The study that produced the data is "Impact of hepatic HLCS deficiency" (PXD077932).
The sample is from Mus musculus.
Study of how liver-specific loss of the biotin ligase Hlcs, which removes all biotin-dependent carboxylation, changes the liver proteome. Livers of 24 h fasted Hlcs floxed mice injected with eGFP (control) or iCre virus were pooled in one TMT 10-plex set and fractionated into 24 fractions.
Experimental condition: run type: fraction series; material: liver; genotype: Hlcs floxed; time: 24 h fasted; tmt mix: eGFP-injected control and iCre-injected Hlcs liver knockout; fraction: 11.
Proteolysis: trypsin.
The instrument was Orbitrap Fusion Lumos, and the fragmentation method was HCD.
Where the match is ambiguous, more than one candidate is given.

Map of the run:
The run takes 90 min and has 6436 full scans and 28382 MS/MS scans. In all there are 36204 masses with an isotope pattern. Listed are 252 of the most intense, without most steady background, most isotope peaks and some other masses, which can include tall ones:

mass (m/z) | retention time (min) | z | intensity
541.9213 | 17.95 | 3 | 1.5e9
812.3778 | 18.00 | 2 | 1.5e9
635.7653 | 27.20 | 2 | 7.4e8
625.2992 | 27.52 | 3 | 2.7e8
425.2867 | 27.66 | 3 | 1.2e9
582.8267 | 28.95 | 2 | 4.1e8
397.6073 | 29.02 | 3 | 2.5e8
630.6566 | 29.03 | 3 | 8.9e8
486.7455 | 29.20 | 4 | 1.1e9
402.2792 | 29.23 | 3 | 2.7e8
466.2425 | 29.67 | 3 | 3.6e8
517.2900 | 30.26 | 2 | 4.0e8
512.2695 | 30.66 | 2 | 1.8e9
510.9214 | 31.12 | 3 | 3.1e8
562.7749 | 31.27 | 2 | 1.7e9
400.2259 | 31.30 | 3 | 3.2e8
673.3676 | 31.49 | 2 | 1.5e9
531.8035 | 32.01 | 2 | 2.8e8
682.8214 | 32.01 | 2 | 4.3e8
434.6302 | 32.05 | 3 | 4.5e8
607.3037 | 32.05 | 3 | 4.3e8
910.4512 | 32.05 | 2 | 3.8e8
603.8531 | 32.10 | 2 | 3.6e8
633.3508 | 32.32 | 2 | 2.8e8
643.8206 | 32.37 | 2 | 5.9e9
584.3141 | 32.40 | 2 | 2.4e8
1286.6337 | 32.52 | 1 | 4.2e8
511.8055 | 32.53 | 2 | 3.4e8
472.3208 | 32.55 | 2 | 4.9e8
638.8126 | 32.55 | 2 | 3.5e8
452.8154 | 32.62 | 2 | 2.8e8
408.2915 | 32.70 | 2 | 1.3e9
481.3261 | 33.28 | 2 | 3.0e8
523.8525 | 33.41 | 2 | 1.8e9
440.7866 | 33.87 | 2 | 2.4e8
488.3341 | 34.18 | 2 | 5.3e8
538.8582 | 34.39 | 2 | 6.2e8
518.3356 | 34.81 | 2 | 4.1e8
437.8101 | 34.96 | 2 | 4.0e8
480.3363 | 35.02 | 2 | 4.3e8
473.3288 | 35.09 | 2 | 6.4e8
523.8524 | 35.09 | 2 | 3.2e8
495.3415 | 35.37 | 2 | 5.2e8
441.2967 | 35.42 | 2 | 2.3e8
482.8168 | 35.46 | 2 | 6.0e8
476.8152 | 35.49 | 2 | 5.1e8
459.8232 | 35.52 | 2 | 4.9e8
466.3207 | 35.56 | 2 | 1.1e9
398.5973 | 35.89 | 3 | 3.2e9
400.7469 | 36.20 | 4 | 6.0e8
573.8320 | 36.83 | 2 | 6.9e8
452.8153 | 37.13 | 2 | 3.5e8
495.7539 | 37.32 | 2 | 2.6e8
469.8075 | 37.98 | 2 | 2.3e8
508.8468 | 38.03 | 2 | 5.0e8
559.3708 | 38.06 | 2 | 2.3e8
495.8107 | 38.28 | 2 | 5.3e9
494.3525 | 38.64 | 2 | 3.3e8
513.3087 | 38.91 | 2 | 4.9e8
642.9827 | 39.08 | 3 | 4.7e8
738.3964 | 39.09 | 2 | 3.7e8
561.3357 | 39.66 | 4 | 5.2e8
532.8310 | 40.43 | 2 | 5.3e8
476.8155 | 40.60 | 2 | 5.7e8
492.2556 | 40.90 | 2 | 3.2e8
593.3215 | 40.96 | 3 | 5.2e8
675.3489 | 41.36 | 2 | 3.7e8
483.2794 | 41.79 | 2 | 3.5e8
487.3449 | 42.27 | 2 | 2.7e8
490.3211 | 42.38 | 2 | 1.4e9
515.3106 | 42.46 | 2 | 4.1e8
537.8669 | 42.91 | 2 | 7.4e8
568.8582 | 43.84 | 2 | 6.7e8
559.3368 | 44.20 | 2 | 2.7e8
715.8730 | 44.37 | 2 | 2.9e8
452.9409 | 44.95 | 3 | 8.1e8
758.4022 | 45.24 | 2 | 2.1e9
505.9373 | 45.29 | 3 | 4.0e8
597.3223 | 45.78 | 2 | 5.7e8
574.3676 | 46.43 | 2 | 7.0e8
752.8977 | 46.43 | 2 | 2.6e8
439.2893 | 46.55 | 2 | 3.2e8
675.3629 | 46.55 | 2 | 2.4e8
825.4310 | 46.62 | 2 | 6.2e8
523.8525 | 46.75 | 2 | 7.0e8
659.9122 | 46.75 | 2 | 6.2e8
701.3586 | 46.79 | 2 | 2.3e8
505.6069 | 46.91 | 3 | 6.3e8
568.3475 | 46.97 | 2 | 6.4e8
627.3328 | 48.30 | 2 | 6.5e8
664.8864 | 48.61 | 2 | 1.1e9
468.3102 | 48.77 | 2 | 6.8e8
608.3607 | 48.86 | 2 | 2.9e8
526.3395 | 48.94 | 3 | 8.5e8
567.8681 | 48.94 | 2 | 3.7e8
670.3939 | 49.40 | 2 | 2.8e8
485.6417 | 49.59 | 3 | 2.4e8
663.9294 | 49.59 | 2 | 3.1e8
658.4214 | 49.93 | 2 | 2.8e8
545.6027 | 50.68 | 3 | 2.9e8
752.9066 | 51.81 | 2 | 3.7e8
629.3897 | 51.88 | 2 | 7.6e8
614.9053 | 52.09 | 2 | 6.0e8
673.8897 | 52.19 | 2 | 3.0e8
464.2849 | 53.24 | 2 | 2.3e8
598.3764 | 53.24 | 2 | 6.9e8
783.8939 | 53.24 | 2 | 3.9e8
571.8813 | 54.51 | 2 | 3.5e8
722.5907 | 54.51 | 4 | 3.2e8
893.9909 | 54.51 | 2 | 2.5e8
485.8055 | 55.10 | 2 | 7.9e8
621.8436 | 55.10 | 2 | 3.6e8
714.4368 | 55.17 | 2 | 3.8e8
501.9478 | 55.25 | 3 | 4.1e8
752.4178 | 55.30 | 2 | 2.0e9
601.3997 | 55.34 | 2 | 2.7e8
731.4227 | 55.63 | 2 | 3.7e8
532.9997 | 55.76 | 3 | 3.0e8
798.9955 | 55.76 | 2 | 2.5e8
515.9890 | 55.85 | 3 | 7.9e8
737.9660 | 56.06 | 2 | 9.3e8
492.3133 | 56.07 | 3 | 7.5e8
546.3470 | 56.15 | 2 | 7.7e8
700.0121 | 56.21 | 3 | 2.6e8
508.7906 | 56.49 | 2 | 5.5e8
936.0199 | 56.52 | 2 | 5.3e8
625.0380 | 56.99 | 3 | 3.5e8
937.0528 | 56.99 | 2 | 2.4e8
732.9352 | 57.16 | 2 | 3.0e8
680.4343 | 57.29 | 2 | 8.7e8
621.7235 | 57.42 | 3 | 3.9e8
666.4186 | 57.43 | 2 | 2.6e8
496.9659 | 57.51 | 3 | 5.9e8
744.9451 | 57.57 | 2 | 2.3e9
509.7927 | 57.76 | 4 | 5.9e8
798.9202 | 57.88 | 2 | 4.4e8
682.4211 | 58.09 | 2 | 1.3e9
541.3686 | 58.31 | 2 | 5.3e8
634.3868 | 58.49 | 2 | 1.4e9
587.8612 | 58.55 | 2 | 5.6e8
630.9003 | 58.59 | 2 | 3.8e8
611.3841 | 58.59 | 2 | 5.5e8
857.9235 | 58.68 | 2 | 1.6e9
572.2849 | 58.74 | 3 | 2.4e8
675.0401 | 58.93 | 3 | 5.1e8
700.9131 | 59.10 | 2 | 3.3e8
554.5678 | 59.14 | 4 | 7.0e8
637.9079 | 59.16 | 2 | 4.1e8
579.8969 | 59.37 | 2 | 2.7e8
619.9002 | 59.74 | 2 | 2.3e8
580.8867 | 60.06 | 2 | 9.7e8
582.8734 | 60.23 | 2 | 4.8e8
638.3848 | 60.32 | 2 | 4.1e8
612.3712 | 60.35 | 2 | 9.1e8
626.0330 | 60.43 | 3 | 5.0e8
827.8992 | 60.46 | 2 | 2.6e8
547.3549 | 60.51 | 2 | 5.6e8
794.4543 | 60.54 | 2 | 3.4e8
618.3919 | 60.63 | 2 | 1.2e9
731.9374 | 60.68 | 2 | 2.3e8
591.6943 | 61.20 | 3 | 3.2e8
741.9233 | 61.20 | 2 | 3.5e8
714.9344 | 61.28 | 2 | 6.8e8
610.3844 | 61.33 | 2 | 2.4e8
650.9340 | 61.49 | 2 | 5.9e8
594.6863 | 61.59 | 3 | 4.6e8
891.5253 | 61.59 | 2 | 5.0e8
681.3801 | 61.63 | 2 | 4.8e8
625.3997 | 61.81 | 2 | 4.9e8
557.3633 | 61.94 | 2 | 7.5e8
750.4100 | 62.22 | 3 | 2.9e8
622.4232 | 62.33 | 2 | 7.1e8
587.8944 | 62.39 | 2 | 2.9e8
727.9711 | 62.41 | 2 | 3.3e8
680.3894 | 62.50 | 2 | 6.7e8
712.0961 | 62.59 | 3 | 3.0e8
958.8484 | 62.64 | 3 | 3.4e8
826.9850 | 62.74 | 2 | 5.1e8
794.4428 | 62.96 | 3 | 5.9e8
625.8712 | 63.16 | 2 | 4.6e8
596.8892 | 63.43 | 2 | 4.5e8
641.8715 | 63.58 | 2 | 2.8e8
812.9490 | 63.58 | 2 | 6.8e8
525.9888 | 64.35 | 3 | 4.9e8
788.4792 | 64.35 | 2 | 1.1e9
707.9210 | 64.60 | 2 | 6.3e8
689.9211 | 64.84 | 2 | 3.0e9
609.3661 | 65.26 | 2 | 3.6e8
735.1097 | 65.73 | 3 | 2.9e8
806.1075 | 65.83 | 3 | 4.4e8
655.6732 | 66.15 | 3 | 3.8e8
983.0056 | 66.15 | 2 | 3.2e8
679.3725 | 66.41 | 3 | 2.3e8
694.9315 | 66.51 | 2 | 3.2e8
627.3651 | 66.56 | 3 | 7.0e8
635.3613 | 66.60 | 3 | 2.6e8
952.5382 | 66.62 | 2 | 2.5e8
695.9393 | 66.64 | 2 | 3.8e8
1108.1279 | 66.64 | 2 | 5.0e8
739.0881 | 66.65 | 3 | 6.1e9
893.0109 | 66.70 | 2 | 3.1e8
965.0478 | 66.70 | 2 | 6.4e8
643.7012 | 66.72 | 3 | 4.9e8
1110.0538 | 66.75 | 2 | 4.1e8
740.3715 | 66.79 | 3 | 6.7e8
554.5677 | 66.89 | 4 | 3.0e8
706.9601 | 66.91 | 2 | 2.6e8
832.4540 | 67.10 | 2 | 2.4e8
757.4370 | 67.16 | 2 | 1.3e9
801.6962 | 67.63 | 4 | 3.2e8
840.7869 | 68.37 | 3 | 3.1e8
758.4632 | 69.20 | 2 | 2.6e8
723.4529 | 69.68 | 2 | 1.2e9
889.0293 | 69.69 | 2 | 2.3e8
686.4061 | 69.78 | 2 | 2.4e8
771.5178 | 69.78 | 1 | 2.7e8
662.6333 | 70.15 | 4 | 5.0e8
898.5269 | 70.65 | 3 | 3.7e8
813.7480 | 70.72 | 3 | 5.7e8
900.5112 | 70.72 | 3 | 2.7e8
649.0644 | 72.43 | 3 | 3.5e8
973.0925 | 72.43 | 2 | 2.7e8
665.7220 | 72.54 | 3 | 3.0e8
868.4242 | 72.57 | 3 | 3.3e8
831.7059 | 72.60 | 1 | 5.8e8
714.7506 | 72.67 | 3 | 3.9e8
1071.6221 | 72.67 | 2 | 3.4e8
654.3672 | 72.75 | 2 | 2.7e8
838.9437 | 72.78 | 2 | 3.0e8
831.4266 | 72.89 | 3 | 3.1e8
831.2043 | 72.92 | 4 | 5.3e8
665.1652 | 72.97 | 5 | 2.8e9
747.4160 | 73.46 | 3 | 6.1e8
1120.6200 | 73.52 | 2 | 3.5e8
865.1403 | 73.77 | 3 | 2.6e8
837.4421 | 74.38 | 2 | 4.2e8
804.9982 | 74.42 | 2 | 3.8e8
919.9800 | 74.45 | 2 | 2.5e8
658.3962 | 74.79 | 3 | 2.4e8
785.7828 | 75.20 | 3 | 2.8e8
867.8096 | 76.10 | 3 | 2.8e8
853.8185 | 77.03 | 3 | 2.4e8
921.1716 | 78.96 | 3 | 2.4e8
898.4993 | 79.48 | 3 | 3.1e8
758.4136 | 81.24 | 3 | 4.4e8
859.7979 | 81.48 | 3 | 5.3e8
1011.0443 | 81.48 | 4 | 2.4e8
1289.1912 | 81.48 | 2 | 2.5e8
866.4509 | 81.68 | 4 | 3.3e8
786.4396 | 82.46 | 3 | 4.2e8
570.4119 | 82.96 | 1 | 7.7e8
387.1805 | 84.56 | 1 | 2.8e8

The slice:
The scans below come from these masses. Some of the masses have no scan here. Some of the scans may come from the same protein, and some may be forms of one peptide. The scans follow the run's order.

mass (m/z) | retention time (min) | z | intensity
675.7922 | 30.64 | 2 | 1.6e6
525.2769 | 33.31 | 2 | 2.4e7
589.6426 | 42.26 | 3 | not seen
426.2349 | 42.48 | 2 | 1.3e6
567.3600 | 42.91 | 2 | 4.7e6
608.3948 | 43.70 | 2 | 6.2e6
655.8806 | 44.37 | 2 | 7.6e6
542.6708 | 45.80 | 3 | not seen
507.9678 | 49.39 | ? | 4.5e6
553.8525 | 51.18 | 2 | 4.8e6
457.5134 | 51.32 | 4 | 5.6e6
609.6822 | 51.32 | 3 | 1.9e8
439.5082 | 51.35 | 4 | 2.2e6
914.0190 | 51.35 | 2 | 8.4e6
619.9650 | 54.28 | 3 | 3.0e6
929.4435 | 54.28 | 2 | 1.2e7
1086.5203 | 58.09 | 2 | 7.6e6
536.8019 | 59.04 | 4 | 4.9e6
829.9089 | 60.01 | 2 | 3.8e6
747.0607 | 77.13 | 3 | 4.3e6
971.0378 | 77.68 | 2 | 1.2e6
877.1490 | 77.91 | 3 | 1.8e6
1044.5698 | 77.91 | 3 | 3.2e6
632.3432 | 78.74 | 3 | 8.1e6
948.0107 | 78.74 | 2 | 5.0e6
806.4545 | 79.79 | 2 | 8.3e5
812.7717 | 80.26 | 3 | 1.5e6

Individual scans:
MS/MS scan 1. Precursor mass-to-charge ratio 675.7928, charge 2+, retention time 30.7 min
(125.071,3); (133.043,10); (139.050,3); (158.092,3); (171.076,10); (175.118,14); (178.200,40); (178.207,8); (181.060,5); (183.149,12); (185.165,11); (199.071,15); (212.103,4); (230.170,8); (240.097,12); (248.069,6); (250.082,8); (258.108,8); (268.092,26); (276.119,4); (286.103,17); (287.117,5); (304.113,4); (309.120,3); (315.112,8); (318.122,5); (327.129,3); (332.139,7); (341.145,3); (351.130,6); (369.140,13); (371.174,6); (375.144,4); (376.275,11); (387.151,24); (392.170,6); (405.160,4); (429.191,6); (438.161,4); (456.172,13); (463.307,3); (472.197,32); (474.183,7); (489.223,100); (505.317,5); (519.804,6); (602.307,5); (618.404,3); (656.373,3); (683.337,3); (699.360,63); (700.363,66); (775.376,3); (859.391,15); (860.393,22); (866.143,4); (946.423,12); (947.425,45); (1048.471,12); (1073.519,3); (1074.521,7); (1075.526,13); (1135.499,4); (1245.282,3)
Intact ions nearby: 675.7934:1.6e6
Matched peaks: y1 (175.118); y3 (392.170); y4 (489.223); y5 (602.307); y6 (699.360); y7 (859.391); y8 (946.423); b3 (304.113); b4 (405.160); y1-NH3 (158.092); y2-NH3 (318.122); y3-NH3 (375.144); y4-NH3 (472.197); b2-H2O (199.071); b3-H2O (286.103); b4-H2O (387.151); b5-H2O (474.183); a3 (276.119); int SC[+57.0215] (248.069); int PGC[+57.0215] (315.112); int C[+57.0215]PI (371.174); Imm-C(cam) (133.043)
Match: [+42.0106]-SSSTSC[+57.0215]PIPGC[+57.0215]R (0.99)
From: Eukaryotic translation initiation factor 4E-binding protein 3 (Eif4ebp3, Q80VV3)

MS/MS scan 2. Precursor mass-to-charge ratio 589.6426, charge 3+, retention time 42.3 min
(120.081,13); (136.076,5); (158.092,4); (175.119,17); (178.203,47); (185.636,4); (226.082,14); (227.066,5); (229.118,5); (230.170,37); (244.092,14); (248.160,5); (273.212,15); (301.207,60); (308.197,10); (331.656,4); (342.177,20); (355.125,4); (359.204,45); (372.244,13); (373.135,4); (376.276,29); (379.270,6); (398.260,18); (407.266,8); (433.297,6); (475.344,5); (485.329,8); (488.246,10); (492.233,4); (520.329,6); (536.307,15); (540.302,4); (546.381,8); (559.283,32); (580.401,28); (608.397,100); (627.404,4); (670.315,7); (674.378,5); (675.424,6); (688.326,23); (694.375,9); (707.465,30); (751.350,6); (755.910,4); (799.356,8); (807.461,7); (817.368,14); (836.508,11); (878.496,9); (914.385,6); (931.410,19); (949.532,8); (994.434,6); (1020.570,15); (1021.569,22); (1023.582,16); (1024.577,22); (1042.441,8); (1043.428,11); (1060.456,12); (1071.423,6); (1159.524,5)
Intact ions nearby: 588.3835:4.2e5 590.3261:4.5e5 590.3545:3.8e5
Matched peaks: y1 (175.119); y3 (359.204); y4 (488.246); y5 (559.283); y6 (688.326); y7 (817.368); y8 (931.410); y9 (1060.456); y10 (1159.524); b1 (301.207); b2 (398.260); b4 (608.397); b5 (707.465); b6 (836.508); y1-NH3 (158.092); y3-NH3 (342.177); y6-H2O (670.315); y7-H2O (799.356); y8-NH3 (914.385); y9-H2O (1042.441); y9-NH3 (1043.428); a1 (273.212); a4 (580.401); int EN-H2O (226.082); int VE (229.118); int EN (244.092); int PPL (308.197); int ENE-H2O (355.125); int ENE (373.135); int PPLV (407.266); int PPLVE (536.307); cleaved tag (230.170)
Match: [+229.1629]-APPLVENEEAEPSR (0.99)
From: PDZ domain-containing protein GIPC1 (Gipc1, Q9Z0G0)

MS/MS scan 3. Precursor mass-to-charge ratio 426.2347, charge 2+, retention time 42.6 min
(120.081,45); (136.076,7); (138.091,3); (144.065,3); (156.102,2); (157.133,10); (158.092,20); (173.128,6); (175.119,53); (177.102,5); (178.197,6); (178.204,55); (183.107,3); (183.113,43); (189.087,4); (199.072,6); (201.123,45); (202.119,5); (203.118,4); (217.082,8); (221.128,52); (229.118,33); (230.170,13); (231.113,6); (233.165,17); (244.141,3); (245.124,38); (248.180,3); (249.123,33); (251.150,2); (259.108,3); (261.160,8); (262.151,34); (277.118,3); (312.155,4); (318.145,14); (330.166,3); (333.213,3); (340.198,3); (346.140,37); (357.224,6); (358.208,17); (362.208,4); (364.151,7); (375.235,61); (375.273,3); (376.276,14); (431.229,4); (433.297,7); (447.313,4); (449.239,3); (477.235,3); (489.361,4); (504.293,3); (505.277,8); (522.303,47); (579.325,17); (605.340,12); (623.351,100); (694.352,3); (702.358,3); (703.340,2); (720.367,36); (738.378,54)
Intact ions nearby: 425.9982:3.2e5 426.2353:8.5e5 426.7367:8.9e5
Matched peaks: y1 (175.119); y2 (262.151); y3 (375.235); y4 (522.303); y5 (623.351); y6 (738.378); b2 (229.118); b3 (330.166); b4 (477.235); y1-NH3 (158.092); y2-H2O (244.141); y2-NH3 (245.124); y3-H2O (357.224); y3-NH3 (358.208); y4-H2O (504.293); y4-NH3 (505.277); y5-H2O (605.340); y6-H2O (720.367); b3-H2O (312.155); a2 (201.123); a4 (449.239); int DT-CO (189.087); int DT-H2O (199.072); int DT (217.082); int TF-CO (221.128); int TF-H2O (231.113); int FL-CO (233.165); int TF (249.123); int FL (261.160); int DTF-H2O (346.140); int TFL (362.208); int DTF (364.151); Imm-F (120.081)
Match: LDTFLSR (0.99)
From: Inositol polyphosphate 1-phosphatase (Inpp1, P49442)

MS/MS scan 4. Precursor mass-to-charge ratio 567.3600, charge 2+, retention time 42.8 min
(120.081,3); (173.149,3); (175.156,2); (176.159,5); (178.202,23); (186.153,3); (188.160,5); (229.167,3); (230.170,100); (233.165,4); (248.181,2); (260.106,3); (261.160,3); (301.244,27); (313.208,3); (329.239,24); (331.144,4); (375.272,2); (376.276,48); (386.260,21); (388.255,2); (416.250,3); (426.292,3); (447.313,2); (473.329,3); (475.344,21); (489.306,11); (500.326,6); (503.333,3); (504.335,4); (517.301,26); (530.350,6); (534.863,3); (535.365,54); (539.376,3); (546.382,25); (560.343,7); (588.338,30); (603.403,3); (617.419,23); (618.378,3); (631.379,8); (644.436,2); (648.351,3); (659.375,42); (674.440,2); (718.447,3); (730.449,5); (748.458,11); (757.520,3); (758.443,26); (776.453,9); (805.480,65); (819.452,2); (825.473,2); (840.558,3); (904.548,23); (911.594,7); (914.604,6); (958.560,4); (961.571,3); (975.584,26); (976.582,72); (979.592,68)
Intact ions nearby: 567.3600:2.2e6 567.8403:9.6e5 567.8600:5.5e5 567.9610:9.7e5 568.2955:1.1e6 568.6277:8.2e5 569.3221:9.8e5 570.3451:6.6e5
Matched peaks: y1 (376.276); y2 (475.344); y3 (546.382); y4 (617.419); y5 (748.458); y6 (805.480); b1 (329.239); b2 (386.260); b3 (517.301); b4 (588.338); b5 (659.375); b6 (758.443); a1 (301.244); a3 (489.306); a4 (560.343); a5 (631.379); a6 (730.449); int GMA (260.106); int GMAA (331.144); cleaved tag (230.170)
Match: [+229.1629]-VGMAAVK[+229.1629] (0.99)
From: Long-chain fatty acid transport protein 5 (Slc27a5, Q4LDG0)

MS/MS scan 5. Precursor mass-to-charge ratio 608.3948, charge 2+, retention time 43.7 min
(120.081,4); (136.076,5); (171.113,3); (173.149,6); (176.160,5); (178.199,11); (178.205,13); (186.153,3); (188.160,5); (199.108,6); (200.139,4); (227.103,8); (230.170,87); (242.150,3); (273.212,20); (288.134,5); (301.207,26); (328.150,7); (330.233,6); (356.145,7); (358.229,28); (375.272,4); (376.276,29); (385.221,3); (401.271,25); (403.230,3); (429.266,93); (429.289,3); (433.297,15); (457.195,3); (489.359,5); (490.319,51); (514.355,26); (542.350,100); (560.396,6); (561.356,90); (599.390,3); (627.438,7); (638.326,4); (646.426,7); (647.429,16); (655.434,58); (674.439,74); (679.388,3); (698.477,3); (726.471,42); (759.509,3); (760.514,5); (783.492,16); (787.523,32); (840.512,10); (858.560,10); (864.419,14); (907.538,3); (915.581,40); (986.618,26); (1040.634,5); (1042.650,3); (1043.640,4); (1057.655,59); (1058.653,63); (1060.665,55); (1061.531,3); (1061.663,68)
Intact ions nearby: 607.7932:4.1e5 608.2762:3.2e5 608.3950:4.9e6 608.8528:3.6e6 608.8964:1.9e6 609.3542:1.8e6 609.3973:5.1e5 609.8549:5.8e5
Matched peaks: y1 (376.276); y2 (433.297); y3 (490.319); y4 (561.356); y5 (674.439); y6 (787.523); y7 (858.560); b1 (358.229); b2 (429.266); b3 (542.350); b4 (655.434); b5 (726.471); b6 (783.492); b7 (840.512); a1 (330.233); a2 (401.271); a3 (514.355); a4 (627.438); a5 (698.477); precursor-H2O²⁺ (599.390); int LAG (242.150); cleaved tag (230.170)
Match: [+229.1629]-QALLAGGK[+229.1629] (0.99)
From: G0/G1 switch protein 2 (G0s2, Q61585)

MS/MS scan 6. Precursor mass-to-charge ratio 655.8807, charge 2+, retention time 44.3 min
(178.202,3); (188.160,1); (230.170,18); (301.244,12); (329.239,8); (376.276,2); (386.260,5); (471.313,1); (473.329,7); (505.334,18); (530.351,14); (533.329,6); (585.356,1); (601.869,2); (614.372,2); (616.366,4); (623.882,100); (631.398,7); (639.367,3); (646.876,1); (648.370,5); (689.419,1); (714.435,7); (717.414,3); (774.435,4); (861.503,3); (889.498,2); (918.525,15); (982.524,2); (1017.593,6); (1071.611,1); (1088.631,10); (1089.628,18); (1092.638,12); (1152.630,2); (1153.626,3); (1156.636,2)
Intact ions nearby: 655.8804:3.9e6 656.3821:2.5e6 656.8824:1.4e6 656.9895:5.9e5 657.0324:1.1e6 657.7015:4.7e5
Matched peaks: y1 (376.276); y2 (473.329); y3 (530.351); y4 (631.398); y7 (982.524); b1 (329.239); b2 (386.260); b3 (533.329); y4-NH3 (614.372); y5-CH4SO (714.435); y6-CH4SO (861.503); y7-CH4SO (918.525); b4-CH4SO (616.366); b5-CH4SO (717.414); b6-CH4SO (774.435); a1 (301.244); a3 (505.334); precursor-CH4SO²⁺ (623.882); precursor-H2O²⁺ (646.876); cleaved tag (230.170)
Match: [+229.1629]-VGFM[+15.9949]TGPK[+229.1629] (0.99)
From: Kynurenine/alpha-aminoadipate aminotransferase, mitochondrial (Aadat, Q9WVM8)

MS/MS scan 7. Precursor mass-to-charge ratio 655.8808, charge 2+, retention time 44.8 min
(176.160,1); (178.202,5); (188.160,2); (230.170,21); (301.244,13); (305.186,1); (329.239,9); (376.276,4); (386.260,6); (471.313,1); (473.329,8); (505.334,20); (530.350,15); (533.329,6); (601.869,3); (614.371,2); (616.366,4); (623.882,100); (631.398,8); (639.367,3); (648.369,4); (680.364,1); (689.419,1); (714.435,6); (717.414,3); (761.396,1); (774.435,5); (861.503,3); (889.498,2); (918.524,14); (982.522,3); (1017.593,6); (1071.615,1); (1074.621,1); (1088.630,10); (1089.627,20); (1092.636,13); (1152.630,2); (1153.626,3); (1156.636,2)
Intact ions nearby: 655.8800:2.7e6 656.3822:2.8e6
Same precursor as scan 6. The peaks in common include that scan's b1, b2, b3, y1, y2, y3, y4 and y7.
Matched peaks: y1 (376.276); y2 (473.329); y3 (530.350); y4 (631.398); y7 (982.522); b1 (329.239); b2 (386.260); b3 (533.329); b4 (680.364); y4-NH3 (614.371); y5-CH4SO (714.435); y6-CH4SO (861.503); y7-CH4SO (918.524); b4-CH4SO (616.366); b5-CH4SO (717.414); b6-CH4SO (774.435); a1 (301.244); a3 (505.334); precursor-CH4SO²⁺ (623.882); cleaved tag (230.170)
Match: [+229.1629]-VGFM[+15.9949]TGPK[+229.1629] (0.99)
From: Kynurenine/alpha-aminoadipate aminotransferase, mitochondrial (Aadat, Q9WVM8)

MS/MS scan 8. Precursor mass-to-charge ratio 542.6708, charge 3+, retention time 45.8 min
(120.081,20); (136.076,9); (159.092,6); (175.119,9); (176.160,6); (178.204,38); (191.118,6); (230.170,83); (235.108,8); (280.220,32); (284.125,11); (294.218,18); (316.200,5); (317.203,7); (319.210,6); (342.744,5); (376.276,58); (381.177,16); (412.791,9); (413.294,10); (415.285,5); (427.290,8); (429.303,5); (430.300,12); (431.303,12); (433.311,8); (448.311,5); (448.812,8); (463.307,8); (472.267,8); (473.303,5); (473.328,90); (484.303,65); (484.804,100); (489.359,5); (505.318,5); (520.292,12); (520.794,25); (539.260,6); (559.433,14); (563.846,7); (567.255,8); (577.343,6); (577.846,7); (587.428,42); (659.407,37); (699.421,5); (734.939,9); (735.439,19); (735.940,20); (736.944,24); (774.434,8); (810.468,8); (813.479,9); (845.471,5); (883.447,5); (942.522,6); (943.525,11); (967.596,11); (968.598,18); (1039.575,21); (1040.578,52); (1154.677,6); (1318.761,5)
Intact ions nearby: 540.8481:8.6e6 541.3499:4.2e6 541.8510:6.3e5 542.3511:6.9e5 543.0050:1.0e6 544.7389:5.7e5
Matched peaks: y1 (376.276); y2 (473.328); y3 (659.407); y4 (774.434); y5 (845.471); y6 (942.522); y7 (1039.575); y7²⁺ (520.292); b1 (587.428); b1²⁺ (294.218); b2²⁺ (342.744); b5 (967.596); b5²⁺ (484.303); b6²⁺ (577.343); a1 (559.433); int PAD (284.125); int PPAD (381.177); int PPADW (567.255); Imm-W (159.092); cleaved tag (230.170); b6²⁺ 13C (577.846)
Match: [+229.1629]-K[+229.1629]PPADWPK[+229.1629] (0.99)
From: ATP-binding cassette sub-family C member 2 (Abcc2, Q8VI47)

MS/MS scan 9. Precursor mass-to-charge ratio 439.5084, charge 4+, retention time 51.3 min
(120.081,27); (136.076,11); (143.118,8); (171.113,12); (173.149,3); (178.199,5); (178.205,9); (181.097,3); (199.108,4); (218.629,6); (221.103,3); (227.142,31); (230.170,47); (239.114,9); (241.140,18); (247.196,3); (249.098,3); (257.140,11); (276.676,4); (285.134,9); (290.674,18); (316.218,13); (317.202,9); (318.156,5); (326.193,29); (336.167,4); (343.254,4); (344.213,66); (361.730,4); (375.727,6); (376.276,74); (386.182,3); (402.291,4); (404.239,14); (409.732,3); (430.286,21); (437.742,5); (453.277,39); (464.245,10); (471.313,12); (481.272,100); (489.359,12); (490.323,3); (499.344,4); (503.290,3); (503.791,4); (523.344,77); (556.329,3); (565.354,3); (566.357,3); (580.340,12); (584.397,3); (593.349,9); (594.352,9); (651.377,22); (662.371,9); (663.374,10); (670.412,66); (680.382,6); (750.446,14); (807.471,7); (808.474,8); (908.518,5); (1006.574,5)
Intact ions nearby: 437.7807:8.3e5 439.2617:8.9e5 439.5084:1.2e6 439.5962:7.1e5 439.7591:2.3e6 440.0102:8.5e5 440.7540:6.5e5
Matched peaks: y1 (376.276); y2 (523.344); y3 (670.412); y4 (807.471); y4²⁺ (404.239); y5 (908.518); y6²⁺ (503.290); b1 (344.213); b2 (481.272); b2²⁺ (241.140); b3 (580.340); b3²⁺ (290.674); b4 (651.377); b4²⁺ (326.193); b5 (750.446); b5²⁺ (375.727); b2-NH3 (464.245); a1 (316.218); a2 (453.277); int VA-CO (143.118); int VA (171.113); int PT-H2O (181.097); int PT (199.108); int TH-H2O (221.103); int TH (239.114); int HF-CO (257.140); int HF (285.134); int PTH-H2O (318.156); int PTH (336.167); int THF (386.182); Imm-F (120.081); cleaved tag (230.170); y4 13C (808.474)
Match: [+229.1629]-NHVAVPTHFFK[+229.1629] (0.99)
From: Endonuclease G, mitochondrial (Endog, O08600)

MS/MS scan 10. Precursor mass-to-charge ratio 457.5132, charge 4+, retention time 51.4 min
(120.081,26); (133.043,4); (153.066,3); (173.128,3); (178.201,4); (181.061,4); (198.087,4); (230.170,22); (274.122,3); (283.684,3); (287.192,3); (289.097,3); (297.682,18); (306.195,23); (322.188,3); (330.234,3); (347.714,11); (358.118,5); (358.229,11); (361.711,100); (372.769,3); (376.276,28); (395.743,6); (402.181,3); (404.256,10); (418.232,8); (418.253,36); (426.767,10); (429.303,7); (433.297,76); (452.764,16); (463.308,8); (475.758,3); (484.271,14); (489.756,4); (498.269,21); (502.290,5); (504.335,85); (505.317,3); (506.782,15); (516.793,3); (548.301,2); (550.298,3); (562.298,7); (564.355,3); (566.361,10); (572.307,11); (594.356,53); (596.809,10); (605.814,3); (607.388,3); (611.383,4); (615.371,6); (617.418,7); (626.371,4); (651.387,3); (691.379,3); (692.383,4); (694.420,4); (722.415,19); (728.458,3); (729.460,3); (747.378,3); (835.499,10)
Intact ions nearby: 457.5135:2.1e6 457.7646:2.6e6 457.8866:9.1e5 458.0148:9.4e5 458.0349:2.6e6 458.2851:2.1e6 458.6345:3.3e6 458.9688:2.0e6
Matched peaks: y1 (376.276); y2 (433.297); y3 (504.335); y4 (617.418); b1 (287.192); b2 (358.229); b4 (594.356); b4²⁺ (297.682); b5 (722.415); b5²⁺ (361.711); b6 (835.499); b6²⁺ (418.253); b7²⁺ (498.269); b8²⁺ (562.298); b9²⁺ (605.814); b7-NH3²⁺ (489.756); b9-H2O²⁺ (596.809); a2 (330.234); a3 (429.303); a4 (566.361); a5 (694.420); int LC[+57.0215] (274.122); int C[+57.0215]Q (289.097); int QLC[+57.0215] (402.181); Imm-C(cam) (133.043); cleaved tag (230.170)
Match: [+229.1629]-GAVHQLC[+57.0215]QSLAGK[+229.1629] (0.99)
From: Dihydropteridine reductase (Qdpr, Q8BVI4)

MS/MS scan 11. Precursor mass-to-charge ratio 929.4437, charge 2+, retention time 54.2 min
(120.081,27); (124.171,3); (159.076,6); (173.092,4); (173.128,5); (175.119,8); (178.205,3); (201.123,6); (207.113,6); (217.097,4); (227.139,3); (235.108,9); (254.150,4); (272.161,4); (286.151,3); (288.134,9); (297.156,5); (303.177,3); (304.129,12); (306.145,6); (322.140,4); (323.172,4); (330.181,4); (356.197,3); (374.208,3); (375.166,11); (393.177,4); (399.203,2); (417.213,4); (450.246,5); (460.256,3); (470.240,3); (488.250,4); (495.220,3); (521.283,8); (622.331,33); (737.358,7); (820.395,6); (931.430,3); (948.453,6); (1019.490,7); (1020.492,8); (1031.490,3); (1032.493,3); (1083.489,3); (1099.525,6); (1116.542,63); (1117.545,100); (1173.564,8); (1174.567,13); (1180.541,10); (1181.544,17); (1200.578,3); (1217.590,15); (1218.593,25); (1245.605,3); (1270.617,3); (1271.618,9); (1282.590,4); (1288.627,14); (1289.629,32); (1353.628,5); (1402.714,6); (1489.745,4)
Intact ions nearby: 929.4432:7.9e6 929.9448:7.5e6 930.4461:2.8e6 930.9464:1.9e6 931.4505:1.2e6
Matched peaks: y1 (175.119); y2 (303.177); y3 (450.246); y4 (521.283); y5 (622.331); y6 (737.358); y9 (1083.489); y10 (1180.541); b2 (159.076); b3 (306.145); b4 (393.177); y2-NH3 (286.151); y7-CH4SO (820.395); y8-CH4SO (948.453); y9-CH4SO (1019.490); y10-CH4SO (1116.542); y11-CH4SO (1217.590); y12-CH4SO (1288.627); b3-H2O (288.134); b4-H2O (375.166); b5-H2O (488.250); int SLA-H2O (254.150); int SLA (272.161); int PAQ (297.156); int SFS-H2O (304.129); int SFS (322.140); Imm-F (120.081); y9-CH4SO 13C (1020.492)
Match: ASFSLATPAQM[+15.9949]DTAFQR (0.99)
From: Kynurenine/alpha-aminoadipate aminotransferase, mitochondrial (Aadat, Q9WVM8)

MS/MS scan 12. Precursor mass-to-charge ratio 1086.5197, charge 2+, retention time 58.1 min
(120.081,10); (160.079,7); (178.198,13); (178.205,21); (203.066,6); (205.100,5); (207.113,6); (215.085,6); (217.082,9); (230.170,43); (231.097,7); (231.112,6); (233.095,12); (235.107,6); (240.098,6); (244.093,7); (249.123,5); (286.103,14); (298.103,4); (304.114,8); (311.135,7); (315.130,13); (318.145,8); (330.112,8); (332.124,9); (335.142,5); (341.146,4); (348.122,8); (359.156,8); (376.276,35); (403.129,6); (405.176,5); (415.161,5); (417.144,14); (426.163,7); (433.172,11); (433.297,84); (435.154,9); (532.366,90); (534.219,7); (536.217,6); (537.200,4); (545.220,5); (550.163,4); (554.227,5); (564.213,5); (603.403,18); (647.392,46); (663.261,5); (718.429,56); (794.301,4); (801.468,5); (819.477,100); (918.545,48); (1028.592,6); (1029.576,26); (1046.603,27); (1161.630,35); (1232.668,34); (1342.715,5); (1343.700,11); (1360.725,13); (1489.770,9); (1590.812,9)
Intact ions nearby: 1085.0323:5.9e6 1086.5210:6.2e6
Matched peaks: y1 (376.276); y2 (433.297); y3 (532.366); y4 (647.392); y5 (718.429); y6 (819.477); y7 (918.545); y8 (1046.603); y9 (1161.630); y10 (1232.668); y11 (1360.725); y12 (1489.770); y13 (1590.812); b2 (233.095); b3 (348.122); b4 (435.154); y6-H2O (801.468); y8-H2O (1028.592); y8-NH3 (1029.576); y11-H2O (1342.715); y11-NH3 (1343.700); b2-H2O (215.085); b3-H2O (330.112); b4-H2O (417.144); b5-H2O (564.213); b7-H2O (794.301); a2 (205.100); int DS (203.066); int SF-CO (207.113); int TD (217.082); int TE (231.097); int FT-H2O (231.112); int SF (235.107); int DQ (244.093); int FT (249.123); int TDS-H2O (286.103); int TDS (304.114); int QAD (315.130); int TEQ-H2O (341.146); int TEQ (359.156); Imm-F (120.081); cleaved tag (230.170)
Match: MTDSFTEQADQVTADVGK[+229.1629] (0.99)
From: Dihydropteridine reductase (Qdpr, Q8BVI4)

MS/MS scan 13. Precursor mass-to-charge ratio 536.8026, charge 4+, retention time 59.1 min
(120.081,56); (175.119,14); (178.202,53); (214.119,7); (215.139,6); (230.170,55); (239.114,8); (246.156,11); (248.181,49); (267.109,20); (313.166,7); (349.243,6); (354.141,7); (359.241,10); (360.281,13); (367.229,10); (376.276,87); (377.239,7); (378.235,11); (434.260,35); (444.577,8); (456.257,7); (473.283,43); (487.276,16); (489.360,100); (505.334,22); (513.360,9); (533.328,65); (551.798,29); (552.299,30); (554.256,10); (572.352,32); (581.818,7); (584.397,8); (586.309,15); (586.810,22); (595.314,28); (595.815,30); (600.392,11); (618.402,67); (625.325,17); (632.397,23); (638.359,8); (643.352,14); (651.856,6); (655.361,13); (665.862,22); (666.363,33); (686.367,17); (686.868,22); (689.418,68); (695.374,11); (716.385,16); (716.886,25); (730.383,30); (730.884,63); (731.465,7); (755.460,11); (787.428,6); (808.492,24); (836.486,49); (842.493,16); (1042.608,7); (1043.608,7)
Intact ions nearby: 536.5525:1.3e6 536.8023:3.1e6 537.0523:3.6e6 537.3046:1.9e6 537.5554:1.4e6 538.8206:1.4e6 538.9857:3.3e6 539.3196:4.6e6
Matched peaks: y1 (376.276); y2 (489.360); y3 (618.402); y4 (755.460); y4²⁺ (378.235); y5 (842.493); y7 (1042.608); b1 (377.239); b2 (434.260); b3 (533.328); b4 (632.397); b5 (689.418); b6 (836.486); b7²⁺ (487.276); b8²⁺ (551.798); b9²⁺ (595.314); b10²⁺ (651.856); b11²⁺ (695.374); y3-H2O (600.392); b9-H2O²⁺ (586.309); b11-H2O²⁺ (686.367); a1 (349.243); a3 (505.334); a6 (808.492); int HE-CO (239.114); int HE (267.109); int HES (354.141); Imm-F (120.081); cleaved tag (230.170); b8²⁺ 13C (552.299); b9²⁺ 13C (595.815); b11-H2O²⁺ 13C (686.868); y7 13C (1043.608)
Match: [+229.1629]-FGVVGFHESLSHELK[+229.1629] (0.99)
From: Retinol dehydrogenase 10 (Rdh10, Q8VCH7)

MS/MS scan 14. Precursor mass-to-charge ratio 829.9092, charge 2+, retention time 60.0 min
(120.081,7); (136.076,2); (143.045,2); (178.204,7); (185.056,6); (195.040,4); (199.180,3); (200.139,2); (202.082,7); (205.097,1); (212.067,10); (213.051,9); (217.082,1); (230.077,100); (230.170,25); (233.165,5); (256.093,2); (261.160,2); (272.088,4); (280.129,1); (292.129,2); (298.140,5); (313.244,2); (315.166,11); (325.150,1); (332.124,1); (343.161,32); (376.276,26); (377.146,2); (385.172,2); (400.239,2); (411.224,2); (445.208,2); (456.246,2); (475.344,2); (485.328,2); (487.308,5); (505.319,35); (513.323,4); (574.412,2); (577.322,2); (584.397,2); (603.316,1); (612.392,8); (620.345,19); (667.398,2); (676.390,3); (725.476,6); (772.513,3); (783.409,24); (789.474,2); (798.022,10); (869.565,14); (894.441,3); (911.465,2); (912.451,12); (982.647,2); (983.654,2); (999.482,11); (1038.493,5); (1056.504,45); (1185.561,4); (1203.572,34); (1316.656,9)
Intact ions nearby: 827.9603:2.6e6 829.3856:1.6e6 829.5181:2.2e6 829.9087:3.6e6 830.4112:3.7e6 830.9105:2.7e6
Matched peaks: y1 (376.276); y2 (505.319); y3 (620.345); y4 (783.409); y5 (912.451); y6 (999.482); y7 (1056.504); y8 (1203.572); y9 (1316.656); b2 (230.077); b3 (343.161); b4 (456.246); b5 (603.316); y2-H2O (487.308); y5-H2O (894.441); y7-H2O (1038.493); y8-H2O (1185.561); b2-H2O (212.067); b2-NH3 (213.051); b3-H2O (325.150); a2 (202.082); a3 (315.166); int FG (205.097); int SE (217.082); int LF-CO (233.165); int LF (261.160); int FGS (292.129); Imm-F (120.081); Imm-Y (136.076); cleaved tag (230.170)
Match: DNILFGSEYDEK[+229.1629] (0.99)
From: ATP-binding cassette sub-family C member 2 (Abcc2, Q8VI47)

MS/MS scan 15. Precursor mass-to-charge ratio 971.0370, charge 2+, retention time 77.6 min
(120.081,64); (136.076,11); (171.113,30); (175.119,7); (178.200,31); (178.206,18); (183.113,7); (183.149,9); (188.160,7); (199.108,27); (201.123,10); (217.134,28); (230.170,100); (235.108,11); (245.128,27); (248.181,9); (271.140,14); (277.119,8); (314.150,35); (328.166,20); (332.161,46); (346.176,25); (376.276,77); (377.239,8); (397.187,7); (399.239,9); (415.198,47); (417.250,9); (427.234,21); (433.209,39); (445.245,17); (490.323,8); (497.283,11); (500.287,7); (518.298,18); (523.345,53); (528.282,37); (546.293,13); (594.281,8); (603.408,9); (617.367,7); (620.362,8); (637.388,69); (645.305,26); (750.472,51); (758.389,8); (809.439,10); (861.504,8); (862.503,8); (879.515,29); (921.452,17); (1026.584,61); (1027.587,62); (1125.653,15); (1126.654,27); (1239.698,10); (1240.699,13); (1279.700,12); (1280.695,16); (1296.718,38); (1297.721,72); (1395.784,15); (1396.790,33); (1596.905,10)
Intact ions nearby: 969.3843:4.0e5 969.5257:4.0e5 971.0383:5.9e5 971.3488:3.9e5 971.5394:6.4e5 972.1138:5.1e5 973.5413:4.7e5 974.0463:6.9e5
Matched peaks: y1 (376.276); y2 (523.345); y3 (637.388); y4 (750.472); y5 (879.515); y6 (1026.584); y7 (1125.653); y8 (1239.698); y9 (1296.718); y10 (1395.784); b2 (199.108); b3 (346.176); b4 (433.209); b5 (546.293); y5-H2O (861.504); y9-NH3 (1279.700); b3-H2O (328.166); b4-H2O (415.198); b5-H2O (528.282); a2 (171.113); a5 (518.298); int SL-H2O (183.113); int SL (201.123); int PF-CO (217.134); int FS (235.108); int PF (245.128); int VGN (271.140); int FE (277.119); int PFS-H2O (314.150); int PFS (332.161); int PFSL (445.245); Imm-F (120.081); cleaved tag (230.170); y5-H2O 13C (862.503); y6 13C (1027.587); y8 13C (1240.699); y9-NH3 13C (1280.695)
Match: TPFSLVGNVFELNFK[+229.1629] (0.99)
From: Dolichyl-diphosphooligosaccharide--protein glycosyltransferase subunit 2 (Rpn2, Q9DBG6)

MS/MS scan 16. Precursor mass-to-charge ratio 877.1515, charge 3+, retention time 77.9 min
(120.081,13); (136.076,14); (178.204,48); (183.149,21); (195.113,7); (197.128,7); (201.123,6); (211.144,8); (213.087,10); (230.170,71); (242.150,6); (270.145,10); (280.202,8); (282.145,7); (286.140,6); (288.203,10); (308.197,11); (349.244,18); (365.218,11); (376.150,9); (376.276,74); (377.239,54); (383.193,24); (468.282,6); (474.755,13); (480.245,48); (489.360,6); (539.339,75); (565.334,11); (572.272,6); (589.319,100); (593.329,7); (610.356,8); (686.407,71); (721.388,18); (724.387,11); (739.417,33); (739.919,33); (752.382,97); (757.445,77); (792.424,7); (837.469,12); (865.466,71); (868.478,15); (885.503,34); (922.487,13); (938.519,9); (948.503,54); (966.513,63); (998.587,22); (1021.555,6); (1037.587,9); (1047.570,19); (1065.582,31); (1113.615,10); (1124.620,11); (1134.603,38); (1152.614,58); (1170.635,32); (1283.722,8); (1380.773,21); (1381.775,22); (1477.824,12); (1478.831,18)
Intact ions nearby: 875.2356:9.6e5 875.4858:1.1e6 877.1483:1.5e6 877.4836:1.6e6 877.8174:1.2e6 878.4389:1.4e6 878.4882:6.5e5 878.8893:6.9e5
Matched peaks: y1 (376.276); y2 (539.339); y3 (686.407); y4 (757.445); y5 (885.503); y6 (998.587); y7 (1113.615); y8 (1170.635); y9 (1283.722); y10 (1380.773); y11 (1477.824); y11²⁺ (739.417); b1 (377.239); b3 (589.319); b4 (752.382); b5 (865.466); b6 (966.513); b7 (1065.582); b8 (1152.614); y5-NH3 (868.478); b6-H2O (948.503); b7-H2O (1047.570); b8-H2O (1134.603); a1 (349.244); a4 (724.387); a5 (837.469); a6 (938.519); a7 (1037.587); a8 (1124.620); int PI-CO (183.149); int PP (195.113); int TV (201.123); int PI (211.144); int PD (213.087); int LQ (242.150); int SPP (282.145); int IGD (286.140); int PPI (308.197); int PPIG (365.218); int PDY (376.150); int PIGD (383.193); int PPIGD (480.245); int PPIGDL (593.329); Imm-F (120.081); Imm-Y (136.076); cleaved tag (230.170); y11²⁺ 13C (739.919); y10 13C (1381.775); y11 13C (1478.831)
Match: [+229.1629]-FPDYLTVSPPIGDLQAFYK[+229.1629] (0.99)
From: Arginine--tRNA ligase, cytoplasmic (Rars1, Q9D0I9)

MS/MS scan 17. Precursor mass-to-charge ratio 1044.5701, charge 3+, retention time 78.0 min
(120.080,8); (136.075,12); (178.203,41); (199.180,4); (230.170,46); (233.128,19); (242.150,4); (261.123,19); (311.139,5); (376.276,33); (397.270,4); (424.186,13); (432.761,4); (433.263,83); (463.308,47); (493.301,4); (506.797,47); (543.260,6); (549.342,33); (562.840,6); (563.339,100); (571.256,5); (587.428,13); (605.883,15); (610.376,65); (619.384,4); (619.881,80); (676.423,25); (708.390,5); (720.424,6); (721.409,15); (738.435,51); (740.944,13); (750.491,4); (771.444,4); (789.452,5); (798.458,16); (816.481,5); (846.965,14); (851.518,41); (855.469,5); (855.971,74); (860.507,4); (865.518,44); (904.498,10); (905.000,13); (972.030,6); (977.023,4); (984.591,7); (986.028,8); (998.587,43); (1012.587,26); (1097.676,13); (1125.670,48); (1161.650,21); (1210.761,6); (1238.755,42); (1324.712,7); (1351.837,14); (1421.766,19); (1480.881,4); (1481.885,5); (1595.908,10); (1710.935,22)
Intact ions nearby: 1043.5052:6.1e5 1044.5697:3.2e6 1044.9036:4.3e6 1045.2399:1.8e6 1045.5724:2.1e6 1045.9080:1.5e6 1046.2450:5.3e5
Matched peaks: y1 (376.276); y2 (463.308); y3 (610.376); y4 (738.435); y5 (851.518); y6 (998.587); y7 (1161.650); y8 (1324.712); y9 (1421.766); b1 (587.428); b2 (750.491); b3 (865.518); b3²⁺ (433.263); b4 (1012.587); b4²⁺ (506.797); b5 (1125.670); b5²⁺ (563.339); b6 (1238.755); b6²⁺ (619.881); b7 (1351.837); b7²⁺ (676.423); b8 (1480.881); b8²⁺ (740.944); b9 (1595.908); b9²⁺ (798.458); b10 (1710.935); b10²⁺ (855.971); b11²⁺ (904.498); b12²⁺ (986.028); y4-H2O (720.424); y4-NH3 (721.409); b9-H2O²⁺ (789.452); b10-H2O²⁺ (846.965); b12-H2O²⁺ (977.023); a4 (984.591); a5 (1097.676); a6 (1210.761); int PY-CO (233.128); int LQ (242.150); int PY (261.123); int YF (311.139); int PYY (424.186); int PYYF (571.256); Imm-F (120.080); Imm-Y (136.075); cleaved tag (230.170); b11²⁺ 13C (905.000); b8 13C (1481.885)
Match: [+229.1629]-K[+229.1629]YDFLIIEDDPYYFLQFSK[+229.1629] (0.99)
From: Kynurenine/alpha-aminoadipate aminotransferase, mitochondrial (Aadat, Q9WVM8)

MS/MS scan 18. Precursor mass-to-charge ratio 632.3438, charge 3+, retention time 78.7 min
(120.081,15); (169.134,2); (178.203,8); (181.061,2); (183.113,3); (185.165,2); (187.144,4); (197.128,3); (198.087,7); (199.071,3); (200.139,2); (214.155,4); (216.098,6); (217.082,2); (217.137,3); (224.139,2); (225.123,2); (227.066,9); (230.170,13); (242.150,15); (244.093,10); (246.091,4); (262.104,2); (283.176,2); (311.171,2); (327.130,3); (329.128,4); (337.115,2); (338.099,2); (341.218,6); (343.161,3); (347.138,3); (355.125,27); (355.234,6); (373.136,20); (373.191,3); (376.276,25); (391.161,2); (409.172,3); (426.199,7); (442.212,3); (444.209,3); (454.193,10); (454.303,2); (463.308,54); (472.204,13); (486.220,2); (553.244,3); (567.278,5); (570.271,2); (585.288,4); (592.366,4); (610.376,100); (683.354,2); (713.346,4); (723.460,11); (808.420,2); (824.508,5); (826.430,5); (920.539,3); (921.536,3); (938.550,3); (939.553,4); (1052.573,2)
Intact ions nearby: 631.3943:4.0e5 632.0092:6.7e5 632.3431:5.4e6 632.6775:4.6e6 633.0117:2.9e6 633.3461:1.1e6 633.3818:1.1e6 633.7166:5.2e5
Matched peaks: y1 (376.276); y2 (463.308); y3 (610.376); y4 (723.460); y5 (824.508); y6 (938.550); b3 (373.136); b4 (472.204); b5 (585.288); b6 (713.346); b7 (826.430); y3-H2O (592.366); y6-H2O (920.539); y7-NH3 (1052.573); b2-H2O (227.066); b3-H2O (355.125); b4-H2O (454.193); b5-H2O (567.278); b7-H2O (808.420); a2 (217.082); a4 (444.209); int NT-H2O (198.087); int IQ-CO (214.155); int NT (216.098); int IQ (242.150); int DQ (244.093); int MN (246.091); int MNT-H2O (329.128); int QVI (341.218); int DQV (343.161); int MNT (347.138); int IQL (355.234); int QLM (373.191); int VIQL (454.303); Imm-F (120.081); cleaved tag (230.170); y6-H2O 13C (921.536); y6 13C (939.553)
Match: EDQVIQLMNTIFSK[+229.1629] (0.99)
From: Dolichyl-diphosphooligosaccharide--protein glycosyltransferase subunit 2 (Rpn2, Q9DBG6)

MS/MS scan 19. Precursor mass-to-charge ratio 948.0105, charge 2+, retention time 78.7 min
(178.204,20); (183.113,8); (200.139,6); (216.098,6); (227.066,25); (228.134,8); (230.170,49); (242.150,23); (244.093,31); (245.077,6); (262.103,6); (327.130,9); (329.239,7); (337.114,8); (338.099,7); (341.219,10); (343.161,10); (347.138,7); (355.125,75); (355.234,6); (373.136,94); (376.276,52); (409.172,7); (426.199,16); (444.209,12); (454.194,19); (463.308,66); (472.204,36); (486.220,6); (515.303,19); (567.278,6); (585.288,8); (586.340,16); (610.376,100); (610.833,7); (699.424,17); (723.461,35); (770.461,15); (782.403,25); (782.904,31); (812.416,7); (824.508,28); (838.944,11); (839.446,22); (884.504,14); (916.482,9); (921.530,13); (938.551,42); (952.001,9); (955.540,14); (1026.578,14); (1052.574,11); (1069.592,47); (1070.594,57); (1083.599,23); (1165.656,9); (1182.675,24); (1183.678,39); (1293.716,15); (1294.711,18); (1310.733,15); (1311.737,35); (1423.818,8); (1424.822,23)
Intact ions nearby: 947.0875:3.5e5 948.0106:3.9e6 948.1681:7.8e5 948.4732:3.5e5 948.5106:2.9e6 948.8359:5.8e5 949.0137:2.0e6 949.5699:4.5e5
The same neutral mass as scan 18, in a different charge state and at about the same time. The peaks in common include scan 18's b4, b5, y1, y2, y3, y4, y5 and y6.
Matched peaks: y1 (376.276); y2 (463.308); y3 (610.376); y4 (723.461); y5 (824.508); y6 (938.551); y7 (1069.592); y8 (1182.675); y9 (1310.733); y10 (1423.818); b2 (245.077); b3 (373.136); b4 (472.204); b5 (585.288); y6-NH3 (921.530); y7-NH3 (1052.574); y8-NH3 (1165.656); y9-NH3 (1293.716); b2-H2O (227.066); b3-H2O (355.125); b4-H2O (454.194); b5-H2O (567.278); a4 (444.209); int QV-CO (200.139); int NT (216.098); int QV (228.134); int IQ (242.150); int DQ (244.093); int QVI (341.219); int DQV (343.161); int MNT (347.138); int IQL (355.234); cleaved tag (230.170); y7 13C (1070.594); y9-NH3 13C (1294.711)
Match: EDQVIQLMNTIFSK[+229.1629] (0.99)
From: Dolichyl-diphosphooligosaccharide--protein glycosyltransferase subunit 2 (Rpn2, Q9DBG6)

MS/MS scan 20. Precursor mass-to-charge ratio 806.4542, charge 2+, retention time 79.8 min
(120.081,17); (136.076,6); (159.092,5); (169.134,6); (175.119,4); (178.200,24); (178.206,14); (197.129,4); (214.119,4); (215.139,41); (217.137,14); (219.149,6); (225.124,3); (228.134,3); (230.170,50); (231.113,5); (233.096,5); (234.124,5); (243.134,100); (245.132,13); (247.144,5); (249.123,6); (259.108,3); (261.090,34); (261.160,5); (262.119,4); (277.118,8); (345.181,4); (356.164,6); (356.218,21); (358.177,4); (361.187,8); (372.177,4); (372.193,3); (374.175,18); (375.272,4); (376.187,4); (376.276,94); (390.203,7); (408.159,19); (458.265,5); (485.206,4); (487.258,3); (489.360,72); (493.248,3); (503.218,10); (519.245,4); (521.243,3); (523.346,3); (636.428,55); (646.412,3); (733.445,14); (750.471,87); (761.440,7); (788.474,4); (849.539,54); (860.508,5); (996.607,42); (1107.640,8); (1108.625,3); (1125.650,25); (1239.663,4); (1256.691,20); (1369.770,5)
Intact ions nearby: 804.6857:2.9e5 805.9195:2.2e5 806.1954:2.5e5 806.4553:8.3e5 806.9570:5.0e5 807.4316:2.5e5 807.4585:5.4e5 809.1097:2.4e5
Matched peaks: y1 (376.276); y2 (489.360); y3 (636.428); y4 (750.471); y5 (849.539); y6 (996.607); y7 (1125.650); y8 (1256.691); y9 (1369.770); b2 (243.134); b3 (356.218); b4 (487.258); y4-NH3 (733.445); y7-H2O (1107.640); y7-NH3 (1108.625); y8-NH3 (1239.663); b2-H2O (225.124); a2 (215.139); int VN (214.119); int IM-CO (217.137); int FV-CO (219.149); int ME-CO (233.096); int NF-CO (234.124); int IM (245.132); int FV (247.144); int EF-CO (249.123); int EF-H2O (259.108); int ME (261.090); int FL (261.160); int NF (262.119); int EF (277.118); int EIM-H2O (356.164); int EFV-H2O (358.177); int FVN (361.187); int EIM (374.175); int EFV (376.187); int MEF (408.159); int EIME (503.218); int IMEF (521.243); Imm-F (120.081); cleaved tag (230.170)
Match: LEIMEFVNFLK[+229.1629] (0.99)
From: Mitochondrial inner membrane m-AAA protease component AFG3L2 (Afg3l2, Q8JZQ2) (or a close relative)

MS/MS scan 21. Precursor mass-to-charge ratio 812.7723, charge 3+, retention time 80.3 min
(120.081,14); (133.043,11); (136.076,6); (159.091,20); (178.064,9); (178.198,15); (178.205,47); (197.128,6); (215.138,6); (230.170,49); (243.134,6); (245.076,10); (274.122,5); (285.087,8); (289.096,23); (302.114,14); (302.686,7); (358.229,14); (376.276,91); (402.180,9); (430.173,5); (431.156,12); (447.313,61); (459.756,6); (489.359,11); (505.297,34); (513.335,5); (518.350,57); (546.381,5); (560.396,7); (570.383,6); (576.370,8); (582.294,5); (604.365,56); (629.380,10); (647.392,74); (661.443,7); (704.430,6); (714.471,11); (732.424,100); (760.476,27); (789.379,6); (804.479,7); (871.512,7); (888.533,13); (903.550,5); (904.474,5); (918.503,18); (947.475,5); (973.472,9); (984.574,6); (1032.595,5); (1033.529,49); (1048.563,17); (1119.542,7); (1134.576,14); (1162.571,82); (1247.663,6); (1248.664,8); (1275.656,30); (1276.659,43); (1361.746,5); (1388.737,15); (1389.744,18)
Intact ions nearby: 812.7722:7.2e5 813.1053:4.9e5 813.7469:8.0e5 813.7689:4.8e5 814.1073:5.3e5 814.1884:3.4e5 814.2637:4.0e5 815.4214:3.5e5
Matched peaks: y1 (376.276); y2 (447.313); y3 (518.350); y4 (647.392); y5 (760.476); y6 (888.533); y7 (1048.563); b1 (358.229); b2 (505.297); b3 (604.365); b4 (732.424); b5 (918.503); b6 (1033.529); b7 (1162.571); b8 (1275.656); b9 (1388.737); y4-H2O (629.380); y6-NH3 (871.512); a3 (576.370); a4 (704.430); a7 (1134.576); a8 (1247.663); int EL-CO (215.138); int EL (243.134); int DE (245.076); int LC[+57.0215] (274.122); int C[+57.0215]Q (289.096); int WD (302.114); int LC[+57.0215]Q (402.180); int QWD (430.173); int WDE (431.156); Imm-F (120.081); Imm-C(cam) (133.043); Imm-W (159.091); cleaved tag (230.170); a8 13C (1248.664); b8 13C (1276.659); b9 13C (1389.744)
Match: [+229.1629]-QFVQWDELLC[+57.0215]QLEAAK[+229.1629] (0.99)
From: Dynactin subunit 3 (Dctn3, Q9Z0Y1)

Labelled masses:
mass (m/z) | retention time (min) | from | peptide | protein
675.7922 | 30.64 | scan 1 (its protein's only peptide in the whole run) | [+42.0106]-SSSTSC[+57.0215]PIPGC[+57.0215]R | Eif4ebp3 (rests on one peptide)
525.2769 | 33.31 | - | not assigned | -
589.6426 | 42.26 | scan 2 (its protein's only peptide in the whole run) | [+229.1629]-APPLVENEEAEPSR | Gipc1 (rests on one peptide)
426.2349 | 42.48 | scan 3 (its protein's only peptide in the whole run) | LDTFLSR | Inpp1 (rests on one peptide)
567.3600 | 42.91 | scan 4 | [+229.1629]-VGMAAVK[+229.1629] | Slc27a5
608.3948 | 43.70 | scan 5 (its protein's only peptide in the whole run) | [+229.1629]-QALLAGGK[+229.1629] | G0s2 (rests on one peptide)
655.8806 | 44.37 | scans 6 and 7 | [+229.1629]-VGFM[+15.9949]TGPK[+229.1629] | Aadat
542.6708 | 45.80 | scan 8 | [+229.1629]-K[+229.1629]PPADWPK[+229.1629] | Abcc2
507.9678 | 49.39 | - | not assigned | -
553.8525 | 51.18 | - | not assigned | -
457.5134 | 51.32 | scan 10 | [+229.1629]-GAVHQLC[+57.0215]QSLAGK[+229.1629] | Qdpr
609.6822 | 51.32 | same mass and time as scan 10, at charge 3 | [+229.1629]-GAVHQLC[+57.0215]QSLAGK[+229.1629] | Qdpr
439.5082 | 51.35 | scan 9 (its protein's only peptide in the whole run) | [+229.1629]-NHVAVPTHFFK[+229.1629] | Endog (rests on one peptide)
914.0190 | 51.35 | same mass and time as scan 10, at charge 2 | [+229.1629]-GAVHQLC[+57.0215]QSLAGK[+229.1629] | Qdpr
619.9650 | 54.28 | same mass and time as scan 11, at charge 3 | ASFSLATPAQM[+15.9949]DTAFQR | Aadat
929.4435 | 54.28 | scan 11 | ASFSLATPAQM[+15.9949]DTAFQR | Aadat
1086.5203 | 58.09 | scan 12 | MTDSFTEQADQVTADVGK[+229.1629] | Qdpr
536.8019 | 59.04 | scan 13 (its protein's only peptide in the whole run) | [+229.1629]-FGVVGFHESLSHELK[+229.1629] | Rdh10 (rests on one peptide)
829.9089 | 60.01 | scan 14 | DNILFGSEYDEK[+229.1629] | Abcc2
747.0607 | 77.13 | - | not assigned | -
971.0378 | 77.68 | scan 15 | TPFSLVGNVFELNFK[+229.1629] | Rpn2
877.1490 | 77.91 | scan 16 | [+229.1629]-FPDYLTVSPPIGDLQAFYK[+229.1629] | Rars1
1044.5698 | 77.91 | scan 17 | [+229.1629]-K[+229.1629]YDFLIIEDDPYYFLQFSK[+229.1629] | Aadat
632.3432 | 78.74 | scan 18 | EDQVIQLMNTIFSK[+229.1629] | Rpn2
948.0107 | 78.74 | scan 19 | EDQVIQLMNTIFSK[+229.1629] | Rpn2
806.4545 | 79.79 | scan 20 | LEIMEFVNFLK[+229.1629] | Afg3l2 (or a close relative)
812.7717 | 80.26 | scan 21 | [+229.1629]-QFVQWDELLC[+57.0215]QLEAAK[+229.1629] | Dctn3

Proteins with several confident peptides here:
- Scans 6, 7, 11 and 17: 3 peptides of Kynurenine/alpha-aminoadipate aminotransferase, mitochondrial (Aadat, Q9WVM8). These scans cover residues 222-240, 271-278 and 400-416 of its 425 residues.
- Scans 8 and 14: 2 peptides of ATP-binding cassette sub-family C member 2 (Abcc2, Q8VI47). These scans cover residues 715-726 and 1287-1294 of its 1543 residues.
- Scans 10 and 12: 2 peptides of Dihydropteridine reductase (Qdpr, Q8BVI4). These scans cover residues 53-70 and 152-164 of its 241 residues.
- Scans 15, 18 and 19: 2 peptides of Dolichyl-diphosphooligosaccharide--protein glycosyltransferase subunit 2 (Rpn2, Q9DBG6). These scans cover residues 230-243 and 323-337 of its 631 residues.